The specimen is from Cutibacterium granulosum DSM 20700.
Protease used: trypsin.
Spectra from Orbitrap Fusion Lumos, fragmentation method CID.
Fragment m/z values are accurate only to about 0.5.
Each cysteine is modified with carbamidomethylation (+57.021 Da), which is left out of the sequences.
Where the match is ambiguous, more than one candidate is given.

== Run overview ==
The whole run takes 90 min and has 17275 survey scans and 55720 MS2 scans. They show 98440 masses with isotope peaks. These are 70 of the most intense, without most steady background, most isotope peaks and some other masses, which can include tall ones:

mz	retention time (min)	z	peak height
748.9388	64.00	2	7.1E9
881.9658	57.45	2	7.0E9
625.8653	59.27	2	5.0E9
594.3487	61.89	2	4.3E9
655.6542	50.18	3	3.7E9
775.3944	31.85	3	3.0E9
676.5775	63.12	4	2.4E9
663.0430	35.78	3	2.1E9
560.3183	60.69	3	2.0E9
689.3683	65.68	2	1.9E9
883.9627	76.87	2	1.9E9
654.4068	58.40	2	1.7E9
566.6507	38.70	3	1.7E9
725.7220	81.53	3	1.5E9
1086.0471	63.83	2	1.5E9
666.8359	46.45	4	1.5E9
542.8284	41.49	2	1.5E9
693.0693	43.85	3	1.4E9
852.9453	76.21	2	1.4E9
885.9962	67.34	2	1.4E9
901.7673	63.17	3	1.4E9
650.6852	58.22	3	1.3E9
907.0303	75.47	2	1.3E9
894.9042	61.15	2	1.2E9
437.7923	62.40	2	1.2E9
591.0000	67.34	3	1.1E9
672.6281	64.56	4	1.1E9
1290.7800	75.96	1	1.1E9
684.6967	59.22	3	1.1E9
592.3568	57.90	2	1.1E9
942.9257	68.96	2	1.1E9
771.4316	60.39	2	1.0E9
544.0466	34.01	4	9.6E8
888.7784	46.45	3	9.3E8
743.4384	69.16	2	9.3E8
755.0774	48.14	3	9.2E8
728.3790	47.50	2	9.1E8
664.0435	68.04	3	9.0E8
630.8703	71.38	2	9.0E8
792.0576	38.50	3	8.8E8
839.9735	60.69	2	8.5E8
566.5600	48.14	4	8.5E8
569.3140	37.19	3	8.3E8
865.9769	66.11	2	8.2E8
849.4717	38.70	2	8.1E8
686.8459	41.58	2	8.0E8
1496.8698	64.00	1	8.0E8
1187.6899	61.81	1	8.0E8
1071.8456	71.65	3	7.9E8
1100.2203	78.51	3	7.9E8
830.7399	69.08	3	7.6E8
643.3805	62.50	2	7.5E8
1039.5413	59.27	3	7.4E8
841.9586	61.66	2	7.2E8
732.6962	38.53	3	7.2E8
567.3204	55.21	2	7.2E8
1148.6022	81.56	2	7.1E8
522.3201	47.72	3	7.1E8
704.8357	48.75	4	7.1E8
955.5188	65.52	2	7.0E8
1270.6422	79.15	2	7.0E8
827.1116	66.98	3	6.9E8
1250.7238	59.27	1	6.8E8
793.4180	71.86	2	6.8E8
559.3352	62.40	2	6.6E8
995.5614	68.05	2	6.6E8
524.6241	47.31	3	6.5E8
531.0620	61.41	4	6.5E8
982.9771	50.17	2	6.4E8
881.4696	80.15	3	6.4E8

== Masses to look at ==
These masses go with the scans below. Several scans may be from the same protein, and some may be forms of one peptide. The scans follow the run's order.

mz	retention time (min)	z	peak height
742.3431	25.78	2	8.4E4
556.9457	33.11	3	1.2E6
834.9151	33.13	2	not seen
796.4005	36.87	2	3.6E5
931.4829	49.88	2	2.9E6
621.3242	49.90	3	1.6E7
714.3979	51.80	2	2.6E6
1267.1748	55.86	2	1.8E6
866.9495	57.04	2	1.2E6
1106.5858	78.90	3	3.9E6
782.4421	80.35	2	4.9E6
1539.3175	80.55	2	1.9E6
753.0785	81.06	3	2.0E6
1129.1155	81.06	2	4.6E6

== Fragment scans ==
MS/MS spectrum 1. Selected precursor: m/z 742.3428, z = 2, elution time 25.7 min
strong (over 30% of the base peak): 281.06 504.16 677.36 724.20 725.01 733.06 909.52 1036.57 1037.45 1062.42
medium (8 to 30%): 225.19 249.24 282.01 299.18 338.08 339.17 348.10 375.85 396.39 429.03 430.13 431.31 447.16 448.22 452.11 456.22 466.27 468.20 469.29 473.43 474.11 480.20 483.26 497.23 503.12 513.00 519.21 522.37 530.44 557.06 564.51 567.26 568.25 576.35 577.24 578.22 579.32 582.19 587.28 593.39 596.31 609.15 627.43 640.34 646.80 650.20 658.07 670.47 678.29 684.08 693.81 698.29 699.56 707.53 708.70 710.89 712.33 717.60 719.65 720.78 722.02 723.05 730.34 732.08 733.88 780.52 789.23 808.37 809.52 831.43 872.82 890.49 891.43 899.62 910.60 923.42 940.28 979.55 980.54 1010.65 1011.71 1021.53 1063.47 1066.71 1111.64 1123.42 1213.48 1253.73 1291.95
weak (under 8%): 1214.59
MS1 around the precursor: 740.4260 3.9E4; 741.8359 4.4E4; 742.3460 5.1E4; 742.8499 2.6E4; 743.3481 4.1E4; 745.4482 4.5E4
Putative IDs:
- MVAATTTMTGDQTR, 0.90
From: RecF/RecN/SMC N-terminal domain protein (H641_02808, U1F0U8)
Assignments: 456.22 b5-H2O; 519.21 y4; 576.35 y5; 577.24 y5 13C; 627.43 y12^2; 677.36 y6; 678.29 y6 13C; 733.06 parent-H2O^2; 808.37 y7; 809.52 y7 13C; 909.52 y8; 910.60 y8 13C; 1062.42 b11-H2O; 1063.47 b11-H2O 13C; 1111.64 y10; 1253.73 y12

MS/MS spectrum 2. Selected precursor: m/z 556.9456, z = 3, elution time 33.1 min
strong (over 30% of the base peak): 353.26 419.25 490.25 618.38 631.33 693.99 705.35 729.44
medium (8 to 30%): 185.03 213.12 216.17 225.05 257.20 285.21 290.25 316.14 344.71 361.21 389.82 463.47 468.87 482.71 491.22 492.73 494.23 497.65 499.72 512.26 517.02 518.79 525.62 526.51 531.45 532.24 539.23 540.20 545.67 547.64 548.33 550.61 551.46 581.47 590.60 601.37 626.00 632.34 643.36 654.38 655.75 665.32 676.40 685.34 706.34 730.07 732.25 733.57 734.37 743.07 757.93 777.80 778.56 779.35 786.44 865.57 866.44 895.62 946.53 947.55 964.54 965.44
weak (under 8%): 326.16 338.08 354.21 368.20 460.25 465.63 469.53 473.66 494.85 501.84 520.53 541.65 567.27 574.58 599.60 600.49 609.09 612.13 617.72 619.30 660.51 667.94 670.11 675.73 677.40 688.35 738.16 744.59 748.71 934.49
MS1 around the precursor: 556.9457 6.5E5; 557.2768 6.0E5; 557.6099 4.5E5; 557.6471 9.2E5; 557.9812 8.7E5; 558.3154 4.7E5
Putative IDs:
- LADLHVESVSQAEDR, 0.99
From: RecF/RecN/SMC N-terminal domain protein (H641_02808, U1F0U8)
Assignments: 290.25 y2; 353.26 y6^2; 389.82 b7^2; 419.25 y3; 482.71 b9^2; 490.25 y4; 491.22 y4 13C; 526.51 b10^2; 590.60 b11^2; 618.38 y5; 619.30 y5 13C; 626.00 b12^2; 631.33 b6-H2O; 632.34 b6-H2O 13C; 685.34 y12^2; 688.35 y6-NH3; 705.35 y6; 706.34 y6 13C; 743.07 y13^2; 778.56 y14^2 or b7; 865.57 b8; 946.53 b9-H2O; 964.54 b9; 965.44 b9 13C

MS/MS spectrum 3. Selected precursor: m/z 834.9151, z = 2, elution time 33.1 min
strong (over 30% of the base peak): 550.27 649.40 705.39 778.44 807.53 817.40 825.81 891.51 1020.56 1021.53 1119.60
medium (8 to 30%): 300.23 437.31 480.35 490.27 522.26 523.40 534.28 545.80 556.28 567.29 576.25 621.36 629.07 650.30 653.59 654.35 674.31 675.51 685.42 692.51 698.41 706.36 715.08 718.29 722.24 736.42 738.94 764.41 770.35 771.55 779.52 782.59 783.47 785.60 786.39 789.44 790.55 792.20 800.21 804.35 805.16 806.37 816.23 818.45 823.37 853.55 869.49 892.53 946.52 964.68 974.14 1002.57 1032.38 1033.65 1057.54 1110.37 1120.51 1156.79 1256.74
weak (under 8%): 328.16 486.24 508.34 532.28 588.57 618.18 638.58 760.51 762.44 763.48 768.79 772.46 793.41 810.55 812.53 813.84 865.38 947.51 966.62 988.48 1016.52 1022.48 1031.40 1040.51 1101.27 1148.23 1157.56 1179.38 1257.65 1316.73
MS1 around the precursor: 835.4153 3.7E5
The same neutral mass as scan 2, at another charge and at about the same time. Recurring here: that scan's b8, b9, y4, y6 and y12^2.
Putative IDs:
- LADLHVESVSQAEDR, 0.99
From: RecF/RecN/SMC N-terminal domain protein (H641_02808, U1F0U8)
Assignments: 300.23 b3; 490.27 y4; 532.28 b5-H2O; 550.27 b5; 621.36 a6; 629.07 y11^2; 649.40 b6; 650.30 b6 13C; 685.42 y12^2; 705.39 y6; 706.36 y6 13C; 760.51 b7-H2O; 778.44 b7; 779.52 b7 13C; 804.35 y7; 805.16 y7 13C; 825.81 parent-H2O^2; 865.38 b8; 891.51 y8; 892.53 y8 13C; 946.52 b9-H2O; 947.51 b9-H2O 13C; 964.68 b9; 1020.56 y9; 1021.53 y9 13C; 1033.65 b10-H2O; 1119.60 y10; 1120.51 y10 13C; 1256.74 y11; 1257.65 y11 13C

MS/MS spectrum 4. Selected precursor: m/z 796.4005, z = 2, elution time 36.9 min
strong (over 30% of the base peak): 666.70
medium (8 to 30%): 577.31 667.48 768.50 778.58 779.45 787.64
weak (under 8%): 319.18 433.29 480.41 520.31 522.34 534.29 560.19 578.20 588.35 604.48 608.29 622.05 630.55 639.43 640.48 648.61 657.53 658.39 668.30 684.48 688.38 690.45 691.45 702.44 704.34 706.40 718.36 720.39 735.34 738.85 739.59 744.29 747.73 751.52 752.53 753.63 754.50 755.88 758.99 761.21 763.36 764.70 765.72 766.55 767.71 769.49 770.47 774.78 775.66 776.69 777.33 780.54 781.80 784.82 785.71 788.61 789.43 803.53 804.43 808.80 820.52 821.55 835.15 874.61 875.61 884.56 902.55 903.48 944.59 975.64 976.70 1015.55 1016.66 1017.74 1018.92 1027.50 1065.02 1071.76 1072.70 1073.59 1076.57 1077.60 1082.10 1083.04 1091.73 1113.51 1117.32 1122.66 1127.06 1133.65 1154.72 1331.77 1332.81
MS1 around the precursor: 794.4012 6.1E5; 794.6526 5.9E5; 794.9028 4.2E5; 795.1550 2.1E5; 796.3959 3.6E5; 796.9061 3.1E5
Putative IDs:
- MEPGTTTAIIGSTGAGK, 0.90
From: Multidrug ABC transporter ATPase (L860_09400, A0A9X5R319)
Assignments: 433.29 y5; 520.31 y6; 577.31 y7; 578.20 y7 13C; 666.70 y15^2; 718.36 b7; 787.64 parent-H2O^2; 789.43 b8; 803.53 y9; 975.64 y11; 976.70 y11 13C; 1015.55 b10; 1016.66 b10 13C; 1072.70 b11; 1076.57 y12; 1077.60 y12 13C; 1331.77 y15

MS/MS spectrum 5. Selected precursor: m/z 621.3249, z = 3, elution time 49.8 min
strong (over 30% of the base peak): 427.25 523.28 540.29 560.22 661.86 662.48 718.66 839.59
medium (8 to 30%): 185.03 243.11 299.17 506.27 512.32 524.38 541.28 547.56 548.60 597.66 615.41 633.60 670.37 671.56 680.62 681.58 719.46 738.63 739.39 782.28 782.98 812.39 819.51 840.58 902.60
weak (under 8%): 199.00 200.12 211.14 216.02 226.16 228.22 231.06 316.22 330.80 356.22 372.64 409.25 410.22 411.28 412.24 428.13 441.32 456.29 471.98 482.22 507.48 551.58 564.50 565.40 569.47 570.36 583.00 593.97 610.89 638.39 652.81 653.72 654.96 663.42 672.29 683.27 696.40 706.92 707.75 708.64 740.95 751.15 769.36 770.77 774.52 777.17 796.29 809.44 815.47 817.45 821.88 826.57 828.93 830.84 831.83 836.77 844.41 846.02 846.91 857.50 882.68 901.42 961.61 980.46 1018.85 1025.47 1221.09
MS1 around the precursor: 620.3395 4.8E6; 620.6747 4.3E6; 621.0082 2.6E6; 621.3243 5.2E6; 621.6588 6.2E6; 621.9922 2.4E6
Putative IDs:
- AINQIGTAIYHDGFSVR, 0.99
From: RecF/RecN/SMC N-terminal domain protein (H641_02808, U1F0U8)
Assignments: 185.03 b2; 299.17 b3; 427.25 b4; 428.13 b4 13C; 512.32 a5; 523.28 b10^2; 540.29 b5; 541.28 b5 13C; 547.56 y9^2; 560.22 y15^3; 565.40 y5; 615.41 parent-H2O^3; 633.60 y11^2; 661.86 y12^2; 670.37 a7; 718.66 y13^2; 769.36 b8; 782.28 y14^2; 817.45 y7; 839.59 y15^2; 980.46 y8

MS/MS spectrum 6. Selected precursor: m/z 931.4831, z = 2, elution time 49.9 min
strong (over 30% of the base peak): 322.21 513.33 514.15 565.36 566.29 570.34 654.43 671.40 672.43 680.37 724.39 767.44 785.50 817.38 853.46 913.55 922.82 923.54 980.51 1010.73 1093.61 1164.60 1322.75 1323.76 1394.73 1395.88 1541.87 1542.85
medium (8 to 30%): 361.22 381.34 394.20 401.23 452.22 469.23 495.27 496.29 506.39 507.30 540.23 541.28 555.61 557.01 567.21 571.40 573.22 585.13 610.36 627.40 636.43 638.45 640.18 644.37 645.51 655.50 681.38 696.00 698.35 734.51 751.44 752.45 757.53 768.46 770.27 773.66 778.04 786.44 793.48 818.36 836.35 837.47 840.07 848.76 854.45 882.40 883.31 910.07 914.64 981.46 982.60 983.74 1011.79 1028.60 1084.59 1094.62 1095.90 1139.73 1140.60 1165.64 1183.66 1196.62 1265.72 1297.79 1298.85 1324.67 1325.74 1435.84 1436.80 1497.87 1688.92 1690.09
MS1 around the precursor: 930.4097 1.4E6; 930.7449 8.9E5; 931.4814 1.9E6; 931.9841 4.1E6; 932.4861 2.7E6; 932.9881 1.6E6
Same neutral mass as scan 5, in a different charge state and at about the same time. Shared peaks include that scan's b5, y5, y7 and y8.
Putative IDs:
- AINQIGTAIYHDGFSVR, 0.99
From: RecF/RecN/SMC N-terminal domain protein (H641_02808, U1F0U8)
Assignments: 361.22 y3; 540.23 b5; 565.36 y5; 680.37 y6; 698.35 b7; 751.44 b8-H2O; 752.45 b8-NH3; 817.38 y7; 818.36 y7 13C; 882.40 b9; 922.82 parent-H2O^2; 980.51 y8; 981.46 y8 13C; 1028.60 b10-NH3; 1093.61 y9; 1094.62 y9 13C; 1164.60 y10; 1265.72 y11; 1297.79 b12; 1298.85 b12 13C; 1322.75 y12; 1323.76 y12 13C; 1435.84 y13; 1436.80 y13 13C

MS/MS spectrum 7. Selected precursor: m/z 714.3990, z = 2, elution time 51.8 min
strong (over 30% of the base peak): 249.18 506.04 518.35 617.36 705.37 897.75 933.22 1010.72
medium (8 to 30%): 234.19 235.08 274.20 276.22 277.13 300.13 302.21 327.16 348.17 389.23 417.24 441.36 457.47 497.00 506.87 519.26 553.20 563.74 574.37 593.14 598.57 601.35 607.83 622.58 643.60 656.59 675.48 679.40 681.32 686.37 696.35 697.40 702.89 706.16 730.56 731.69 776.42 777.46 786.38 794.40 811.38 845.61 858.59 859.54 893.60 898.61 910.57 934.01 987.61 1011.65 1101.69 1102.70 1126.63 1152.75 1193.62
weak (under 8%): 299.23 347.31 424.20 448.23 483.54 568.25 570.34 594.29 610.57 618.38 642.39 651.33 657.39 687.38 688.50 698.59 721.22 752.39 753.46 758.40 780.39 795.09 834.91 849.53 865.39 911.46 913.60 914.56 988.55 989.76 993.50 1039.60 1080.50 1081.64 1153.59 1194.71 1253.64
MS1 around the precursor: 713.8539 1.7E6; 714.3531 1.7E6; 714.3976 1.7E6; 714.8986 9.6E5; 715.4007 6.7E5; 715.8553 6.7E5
Putative IDs:
- AAALNEQIVELTR, 0.99
From: RecF/RecN/SMC N-terminal domain protein (H641_02808, U1F0U8)
Assignments: 276.22 y2; 299.23 a4; 327.16 b4; 389.23 y3; 424.20 b5-NH3; 441.36 b5; 518.35 y4; 519.26 y4 13C; 570.34 b6; 617.36 y5; 618.38 y5 13C; 643.60 y11^2; 681.32 b7-NH3; 705.37 parent-H2O^2; 730.56 y6; 794.40 b8-NH3; 811.38 b8; 858.59 y7; 859.54 y7 13C; 893.60 b9-NH3; 910.57 b9; 911.46 b9 13C; 987.61 y8; 988.55 y8 13C; 1039.60 b10; 1101.69 y9; 1102.70 y9 13C; 1152.75 b11; 1153.59 b11 13C; 1253.64 b12

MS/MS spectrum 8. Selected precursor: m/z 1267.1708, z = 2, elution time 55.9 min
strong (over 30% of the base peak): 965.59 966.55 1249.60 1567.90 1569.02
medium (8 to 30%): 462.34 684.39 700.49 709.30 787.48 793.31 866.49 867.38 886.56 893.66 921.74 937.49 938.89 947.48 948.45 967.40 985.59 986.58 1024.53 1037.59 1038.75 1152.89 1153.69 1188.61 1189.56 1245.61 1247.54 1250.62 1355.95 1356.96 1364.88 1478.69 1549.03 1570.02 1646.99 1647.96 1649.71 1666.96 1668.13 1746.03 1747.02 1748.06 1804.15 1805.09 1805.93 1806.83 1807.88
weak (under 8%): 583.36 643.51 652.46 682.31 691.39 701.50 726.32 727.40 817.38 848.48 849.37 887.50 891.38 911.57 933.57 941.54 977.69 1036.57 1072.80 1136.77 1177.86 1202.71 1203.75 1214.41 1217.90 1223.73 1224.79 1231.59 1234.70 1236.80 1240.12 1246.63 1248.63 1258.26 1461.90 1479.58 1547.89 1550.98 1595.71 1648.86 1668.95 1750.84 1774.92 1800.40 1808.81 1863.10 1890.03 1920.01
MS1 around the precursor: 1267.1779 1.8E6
Putative IDs:
- GVTEQTLHVPDTGLVVVSGPNEVGK isolated at M+1, 0.90
From: RecF/RecN/SMC N-terminal domain protein (H641_02808, U1F0U8)
Assignments: 643.51 y6; 700.49 y7; 787.48 y8; 848.48 b8-H2O; 866.49 b8; 867.38 b8 13C; 886.56 y9; 887.50 y9 13C; 893.66 y18-H2O^2; 937.49 a9; 947.48 b9-H2O; 948.45 b9-H2O 13C; 965.59 b9; 966.55 b9 13C; 985.59 y10; 986.58 y10 13C; 1188.61 y23^2; 1236.80 y13-H2O; 1355.95 y14; 1356.96 y14 13C; 1547.89 b15; 1550.98 y16-NH3; 1567.90 y16; 1569.02 y16 13C; 1646.99 b16; 1647.96 b16 13C; 1666.96 y17; 1668.13 y17 13C; 1746.03 b17; 1804.15 y18; 1805.09 y18 13C; 1890.03 b19

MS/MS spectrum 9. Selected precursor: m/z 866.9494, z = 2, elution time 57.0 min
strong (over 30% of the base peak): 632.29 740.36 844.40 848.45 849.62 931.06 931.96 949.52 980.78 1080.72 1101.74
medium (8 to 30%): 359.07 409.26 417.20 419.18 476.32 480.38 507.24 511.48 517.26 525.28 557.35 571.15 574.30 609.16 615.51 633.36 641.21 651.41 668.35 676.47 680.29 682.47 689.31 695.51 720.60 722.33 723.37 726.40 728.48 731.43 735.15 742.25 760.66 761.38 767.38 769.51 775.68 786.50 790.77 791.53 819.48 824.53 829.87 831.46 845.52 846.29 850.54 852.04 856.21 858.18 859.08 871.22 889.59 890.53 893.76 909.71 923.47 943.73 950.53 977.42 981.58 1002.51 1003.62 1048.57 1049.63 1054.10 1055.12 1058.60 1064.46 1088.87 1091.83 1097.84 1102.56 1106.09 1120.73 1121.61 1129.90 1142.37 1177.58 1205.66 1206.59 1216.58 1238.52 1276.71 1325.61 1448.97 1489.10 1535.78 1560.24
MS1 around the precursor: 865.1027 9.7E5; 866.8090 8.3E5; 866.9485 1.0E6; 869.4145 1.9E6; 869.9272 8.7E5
Putative IDs:
- LFDATGGQVLVN[Deamidated]GADVR, 0.50
From: Multidrug ABC transporter ATPase (L860_09400, A0A9X5R319), if the peptide is right
Assignments: 419.18 a4; 517.26 y5; 632.29 y6; 633.36 y6 13C; 731.43 y7; 844.40 y8; 845.52 y8 13C; 858.18 parent-H2O^2; 889.59 b9; 943.73 y9; 1002.51 b10; 1101.74 b11; 1102.56 b11 13C; 1216.58 b12

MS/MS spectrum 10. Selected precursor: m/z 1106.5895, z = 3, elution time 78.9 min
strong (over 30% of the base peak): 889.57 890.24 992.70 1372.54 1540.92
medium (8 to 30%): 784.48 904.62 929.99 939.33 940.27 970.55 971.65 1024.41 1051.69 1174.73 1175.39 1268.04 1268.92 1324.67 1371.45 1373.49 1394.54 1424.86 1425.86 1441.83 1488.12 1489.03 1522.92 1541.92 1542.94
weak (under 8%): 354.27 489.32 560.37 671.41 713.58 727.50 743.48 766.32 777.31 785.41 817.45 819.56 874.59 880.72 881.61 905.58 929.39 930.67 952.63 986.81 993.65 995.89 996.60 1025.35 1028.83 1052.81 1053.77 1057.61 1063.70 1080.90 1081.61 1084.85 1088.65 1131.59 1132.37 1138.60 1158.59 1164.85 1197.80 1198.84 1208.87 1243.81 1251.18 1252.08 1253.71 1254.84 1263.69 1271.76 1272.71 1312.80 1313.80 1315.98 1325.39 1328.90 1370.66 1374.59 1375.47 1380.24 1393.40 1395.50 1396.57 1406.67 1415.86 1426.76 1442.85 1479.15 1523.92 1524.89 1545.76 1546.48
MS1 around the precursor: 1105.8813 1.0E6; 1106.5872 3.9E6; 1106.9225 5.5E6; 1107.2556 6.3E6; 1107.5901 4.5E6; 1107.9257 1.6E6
Putative IDs:
- DLDPETLWSTIGLVPQKPYLFSGTVASNLR, 0.99
From: Multidrug ABC transporter ATPase (L860_09400, A0A9X5R319)
Assignments: 489.32 y4; 560.37 y5; 671.41 b6; 743.48 y7-NH3; 784.48 b7; 785.41 b7 13C; 819.56 b15^2; 889.57 y16^2; 904.62 y9; 905.58 y9 13C; 939.33 y17^2; 970.55 b8; 971.65 b8 13C; 992.70 y27^3; 1024.41 y19^2; 1051.69 y10; 1052.81 y10 13C; 1057.61 b9; 1080.90 y20^2; 1158.59 b10; 1164.85 y11; 1174.73 y22^2; 1253.71 b11-H2O; 1254.84 b11-H2O 13C; 1268.04 y23^2; 1271.76 b11; 1272.71 b11 13C; 1324.67 y24^2; 1424.86 y13; 1425.86 y13 13C; 1441.83 b13; 1442.85 b13 13C; 1488.12 y27^2; 1522.92 b14-H2O; 1523.92 b14-H2O 13C; 1540.92 b14; 1541.92 b14 13C

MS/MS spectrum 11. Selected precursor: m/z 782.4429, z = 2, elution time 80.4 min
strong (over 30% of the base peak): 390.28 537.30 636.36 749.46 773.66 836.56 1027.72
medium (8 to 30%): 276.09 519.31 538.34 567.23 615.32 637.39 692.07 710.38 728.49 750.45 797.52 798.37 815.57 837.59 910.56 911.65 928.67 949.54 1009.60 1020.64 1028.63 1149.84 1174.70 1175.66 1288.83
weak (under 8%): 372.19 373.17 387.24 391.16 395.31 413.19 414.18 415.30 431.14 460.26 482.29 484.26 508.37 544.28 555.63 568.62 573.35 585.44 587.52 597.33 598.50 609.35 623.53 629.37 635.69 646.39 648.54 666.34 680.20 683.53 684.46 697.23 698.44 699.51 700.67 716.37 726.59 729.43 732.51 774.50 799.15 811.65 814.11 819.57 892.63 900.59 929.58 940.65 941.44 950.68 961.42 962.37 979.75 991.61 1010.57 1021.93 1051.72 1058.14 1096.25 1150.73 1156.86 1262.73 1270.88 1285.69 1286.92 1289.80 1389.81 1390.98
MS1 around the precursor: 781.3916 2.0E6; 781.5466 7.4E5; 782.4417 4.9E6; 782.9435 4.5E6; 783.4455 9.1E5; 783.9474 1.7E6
Putative IDs:
- TSLIEALSLVFNTR, 0.99
From: RecF/RecN/SMC N-terminal domain protein (H641_02808, U1F0U8)
Assignments: 276.09 y2; 387.24 a4; 390.28 y3; 391.16 y3 13C; 415.30 b4; 519.31 y4-H2O; 537.30 y4; 538.34 y4 13C; 544.28 b5; 597.33 b6-H2O; 598.50 b6-H2O 13C; 615.32 b6; 636.36 y5; 637.39 y5 13C; 728.49 b7; 729.43 b7 13C; 749.46 y6; 750.45 y6 13C; 773.66 parent-H2O^2; 797.52 b8-H2O; 798.37 b8-H2O 13C; 815.57 b8; 819.57 y7-NH3; 836.56 y7; 837.59 y7 13C; 900.59 a9; 910.56 b9-H2O; 911.65 b9-H2O 13C; 928.67 b9; 929.58 b9 13C; 949.54 y8; 950.68 y8 13C; 1009.60 b10-H2O; 1010.57 b10-H2O 13C; 1020.64 y9; 1027.72 b10; 1028.63 b10 13C; 1149.84 y10; 1150.73 y10 13C; 1174.70 b11; 1175.66 b11 13C; 1262.73 y11; 1288.83 b12; 1289.80 b12 13C; 1389.81 b13; 1390.98 b13 13C

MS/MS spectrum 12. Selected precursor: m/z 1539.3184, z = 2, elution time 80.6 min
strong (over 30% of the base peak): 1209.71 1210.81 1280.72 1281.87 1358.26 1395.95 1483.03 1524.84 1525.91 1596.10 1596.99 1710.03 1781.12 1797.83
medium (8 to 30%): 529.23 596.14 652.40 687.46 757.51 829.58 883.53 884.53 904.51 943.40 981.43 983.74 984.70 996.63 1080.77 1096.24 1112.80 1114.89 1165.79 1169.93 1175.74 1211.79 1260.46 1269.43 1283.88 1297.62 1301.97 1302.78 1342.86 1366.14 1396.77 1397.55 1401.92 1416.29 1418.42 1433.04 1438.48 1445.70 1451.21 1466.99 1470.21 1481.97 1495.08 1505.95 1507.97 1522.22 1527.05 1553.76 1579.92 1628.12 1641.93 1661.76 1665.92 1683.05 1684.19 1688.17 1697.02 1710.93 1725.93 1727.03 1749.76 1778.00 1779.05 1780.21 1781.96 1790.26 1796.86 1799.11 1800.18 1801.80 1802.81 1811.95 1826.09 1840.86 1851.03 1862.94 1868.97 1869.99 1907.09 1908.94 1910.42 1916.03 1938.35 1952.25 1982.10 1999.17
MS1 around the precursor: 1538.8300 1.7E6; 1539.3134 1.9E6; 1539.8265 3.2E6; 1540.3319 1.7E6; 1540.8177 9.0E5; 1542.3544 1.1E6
Putative IDs:
- TQ[Deamidated]VSLASPVLTAEALAEDAPELLLDGEPVK, 0.55
- TQVSLASPVLTAEALAEDAPELLLDGEPVK isolated at M+1, 0.35
From: RecF/RecN/SMC N-terminal domain protein (H641_02808, U1F0U8)
Assignments under the best match: 529.23 y5; 757.51 y7; 983.74 y9; 1080.77 b11-H2O; 1112.80 y10; 1209.71 y11; 1280.72 y12; 1281.87 y12 13C; 1395.95 y13; 1396.77 y13 13C; 1483.03 b15; 1524.84 y14; 1553.76 b16; 1596.10 y15; 1665.92 b17-NH3; 1683.05 b17; 1684.19 b17 13C; 1797.83 b18; 1851.03 b19-H2O; 1868.97 b19; 1869.99 b19 13C; 1908.94 y18

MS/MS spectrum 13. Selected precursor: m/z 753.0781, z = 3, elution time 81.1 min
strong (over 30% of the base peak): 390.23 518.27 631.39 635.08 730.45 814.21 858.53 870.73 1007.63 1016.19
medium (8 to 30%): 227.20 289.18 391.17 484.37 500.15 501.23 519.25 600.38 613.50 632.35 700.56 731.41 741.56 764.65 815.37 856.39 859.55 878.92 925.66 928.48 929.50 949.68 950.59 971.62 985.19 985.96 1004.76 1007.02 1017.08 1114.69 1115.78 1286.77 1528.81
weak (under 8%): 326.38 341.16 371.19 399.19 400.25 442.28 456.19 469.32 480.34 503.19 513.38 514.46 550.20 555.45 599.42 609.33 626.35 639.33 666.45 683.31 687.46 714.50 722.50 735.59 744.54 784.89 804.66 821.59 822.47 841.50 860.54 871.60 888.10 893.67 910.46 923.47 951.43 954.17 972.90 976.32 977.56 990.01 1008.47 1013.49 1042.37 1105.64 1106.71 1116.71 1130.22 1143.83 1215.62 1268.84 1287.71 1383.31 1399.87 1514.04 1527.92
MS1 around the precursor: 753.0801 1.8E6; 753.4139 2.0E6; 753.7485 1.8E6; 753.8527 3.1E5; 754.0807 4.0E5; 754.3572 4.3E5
Putative IDs:
- LISGLDDTLWTALQVLQTGGR, 0.99
From: RecF/RecN/SMC N-terminal domain protein (H641_02808, U1F0U8)
Assignments: 227.20 b2; 289.18 y3; 371.19 b4; 390.23 y4; 391.17 y4 13C; 484.37 b5; 518.27 y5; 519.25 y5 13C; 631.39 y6; 632.35 y6 13C; 635.08 b12-H2O^2; 700.56 b13^2; 714.50 b7; 730.45 y7; 731.41 y7 13C; 764.65 b14^2; 814.21 b15^2; 841.50 y8-NH3; 858.53 y8; 859.55 y8 13C; 870.73 b16^2; 925.66 b17-H2O^2; 928.48 b9; 929.50 b9 13C; 971.62 y9; 985.19 b18^2; 1004.76 b19-H2O^2; 1007.02 y19-H2O^2; 1016.19 y19^2; 1114.69 b10; 1115.78 b10 13C; 1215.62 b11; 1286.77 b12; 1287.71 b12 13C; 1399.87 b13; 1527.92 b14

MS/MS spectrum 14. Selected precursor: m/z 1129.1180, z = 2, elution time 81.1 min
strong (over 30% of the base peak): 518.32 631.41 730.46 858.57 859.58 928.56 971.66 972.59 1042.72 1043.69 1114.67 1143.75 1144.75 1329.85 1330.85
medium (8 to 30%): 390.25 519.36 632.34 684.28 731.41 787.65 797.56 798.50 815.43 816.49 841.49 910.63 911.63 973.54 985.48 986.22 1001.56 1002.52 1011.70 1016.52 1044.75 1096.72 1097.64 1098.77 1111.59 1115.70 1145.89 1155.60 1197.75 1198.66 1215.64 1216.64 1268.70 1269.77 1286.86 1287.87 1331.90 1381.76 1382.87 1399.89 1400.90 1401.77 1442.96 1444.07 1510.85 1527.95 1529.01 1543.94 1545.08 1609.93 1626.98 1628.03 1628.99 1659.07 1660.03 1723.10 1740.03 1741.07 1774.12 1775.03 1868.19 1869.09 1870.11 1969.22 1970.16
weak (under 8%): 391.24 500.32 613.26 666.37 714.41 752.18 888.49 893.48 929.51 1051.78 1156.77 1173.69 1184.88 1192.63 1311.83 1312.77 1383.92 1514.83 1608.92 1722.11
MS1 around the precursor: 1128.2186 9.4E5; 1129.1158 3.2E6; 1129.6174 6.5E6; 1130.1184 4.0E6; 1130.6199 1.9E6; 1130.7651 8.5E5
Same neutral mass as scan 13, in a different charge state and at about the same time. Shared peaks include scan 13's b13, b14, y4, y5, y6, y7, y8 and y9.
Putative IDs:
- LISGLDDTLWTALQVLQTGGR, 0.99
From: RecF/RecN/SMC N-terminal domain protein (H641_02808, U1F0U8)
Assignments: 390.25 y4; 391.24 y4 13C; 500.32 y5-H2O; 518.32 y5; 519.36 y5 13C; 631.41 y6; 632.34 y6 13C; 714.41 b7; 730.46 y7; 731.41 y7 13C; 797.56 b8-H2O; 815.43 b8; 816.49 b8 13C; 841.49 y8-NH3; 858.57 y8; 859.58 y8 13C; 910.63 b9-H2O; 928.56 b9; 929.51 b9 13C; 971.66 y9; 972.59 y9 13C; 1042.72 y10; 1043.69 y10 13C; 1096.72 b10-H2O; 1114.67 b10; 1115.70 b10 13C; 1143.75 y11; 1144.75 y11 13C; 1197.75 b11-H2O; 1198.66 b11-H2O 13C; 1215.64 b11; 1216.64 b11 13C; 1268.70 b12-H2O; 1286.86 b12; 1311.83 y12-H2O; 1312.77 y12-NH3; 1329.85 y12; 1330.85 y12 13C; 1381.76 b13-H2O; 1382.87 b13-H2O 13C; 1399.89 b13; 1400.90 b13 13C; 1442.96 y13; 1510.85 b14-NH3; 1527.95 b14; 1529.01 b14 13C; 1543.94 y14; 1545.08 y14 13C; 1608.92 b15-H2O; 1609.93 b15-NH3; 1626.98 b15; 1628.03 b15 13C; 1659.07 y15; 1660.03 y15 13C; 1722.11 b16-H2O; 1723.10 b16-NH3; 1740.03 b16; 1741.07 b16 13C; 1774.12 y16; 1775.03 y16 13C; 1868.19 b17; 1869.09 y17-H2O; 1969.22 b18; 1970.16 b18 13C

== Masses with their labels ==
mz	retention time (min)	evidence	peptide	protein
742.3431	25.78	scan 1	MVAATTTMTGDQTR	RecF/RecN/SMC N-terminal domain protein (U1F0U8)
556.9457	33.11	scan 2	LADLHVESVSQAEDR	RecF/RecN/SMC N-terminal domain protein (U1F0U8)
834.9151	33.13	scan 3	LADLHVESVSQAEDR	RecF/RecN/SMC N-terminal domain protein (U1F0U8)
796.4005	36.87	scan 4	MEPGTTTAIIGSTGAGK	Multidrug ABC transporter ATPase (A0A9X5R319)
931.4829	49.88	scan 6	AINQIGTAIYHDGFSVR	RecF/RecN/SMC N-terminal domain protein (U1F0U8)
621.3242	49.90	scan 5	AINQIGTAIYHDGFSVR	RecF/RecN/SMC N-terminal domain protein (U1F0U8)
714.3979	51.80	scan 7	AAALNEQIVELTR	RecF/RecN/SMC N-terminal domain protein (U1F0U8)
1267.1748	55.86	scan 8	GVTEQTLHVPDTGLVVVSGPNEVGK isolated at M+1	RecF/RecN/SMC N-terminal domain protein (U1F0U8)
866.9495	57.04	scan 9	LFDATGGQVLVN[Deamidated]GADVR (only a guess)	Multidrug ABC transporter ATPase (A0A9X5R319), if the peptide is right
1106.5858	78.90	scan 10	DLDPETLWSTIGLVPQKPYLFSGTVASNLR	Multidrug ABC transporter ATPase (A0A9X5R319)
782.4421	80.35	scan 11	TSLIEALSLVFNTR	RecF/RecN/SMC N-terminal domain protein (U1F0U8)
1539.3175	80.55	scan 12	TQ[Deamidated]VSLASPVLTAEALAEDAPELLLDGEPVK (uncertain)	RecF/RecN/SMC N-terminal domain protein (U1F0U8)
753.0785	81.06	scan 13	LISGLDDTLWTALQVLQTGGR	RecF/RecN/SMC N-terminal domain protein (U1F0U8)
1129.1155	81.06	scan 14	LISGLDDTLWTALQVLQTGGR	RecF/RecN/SMC N-terminal domain protein (U1F0U8)

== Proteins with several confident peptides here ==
- Scans 1, 2, 3, 5, 6, 7, 8, 11, 12, 13 and 14: 8 peptides of RecF/RecN/SMC N-terminal domain protein (H641_02808, U1F0U8). These scans cover residues 17-55, 128-148, 376-388, 415-444, 491-505, 643-656 and 802-818 of its 928 residues.
- Scans 4 and 10: 2 peptides of Multidrug ABC transporter ATPase (L860_09400, A0A9X5R319). These scans cover residues 358-374 and 401-430 of its 578 residues. Scan 9 may belong here too.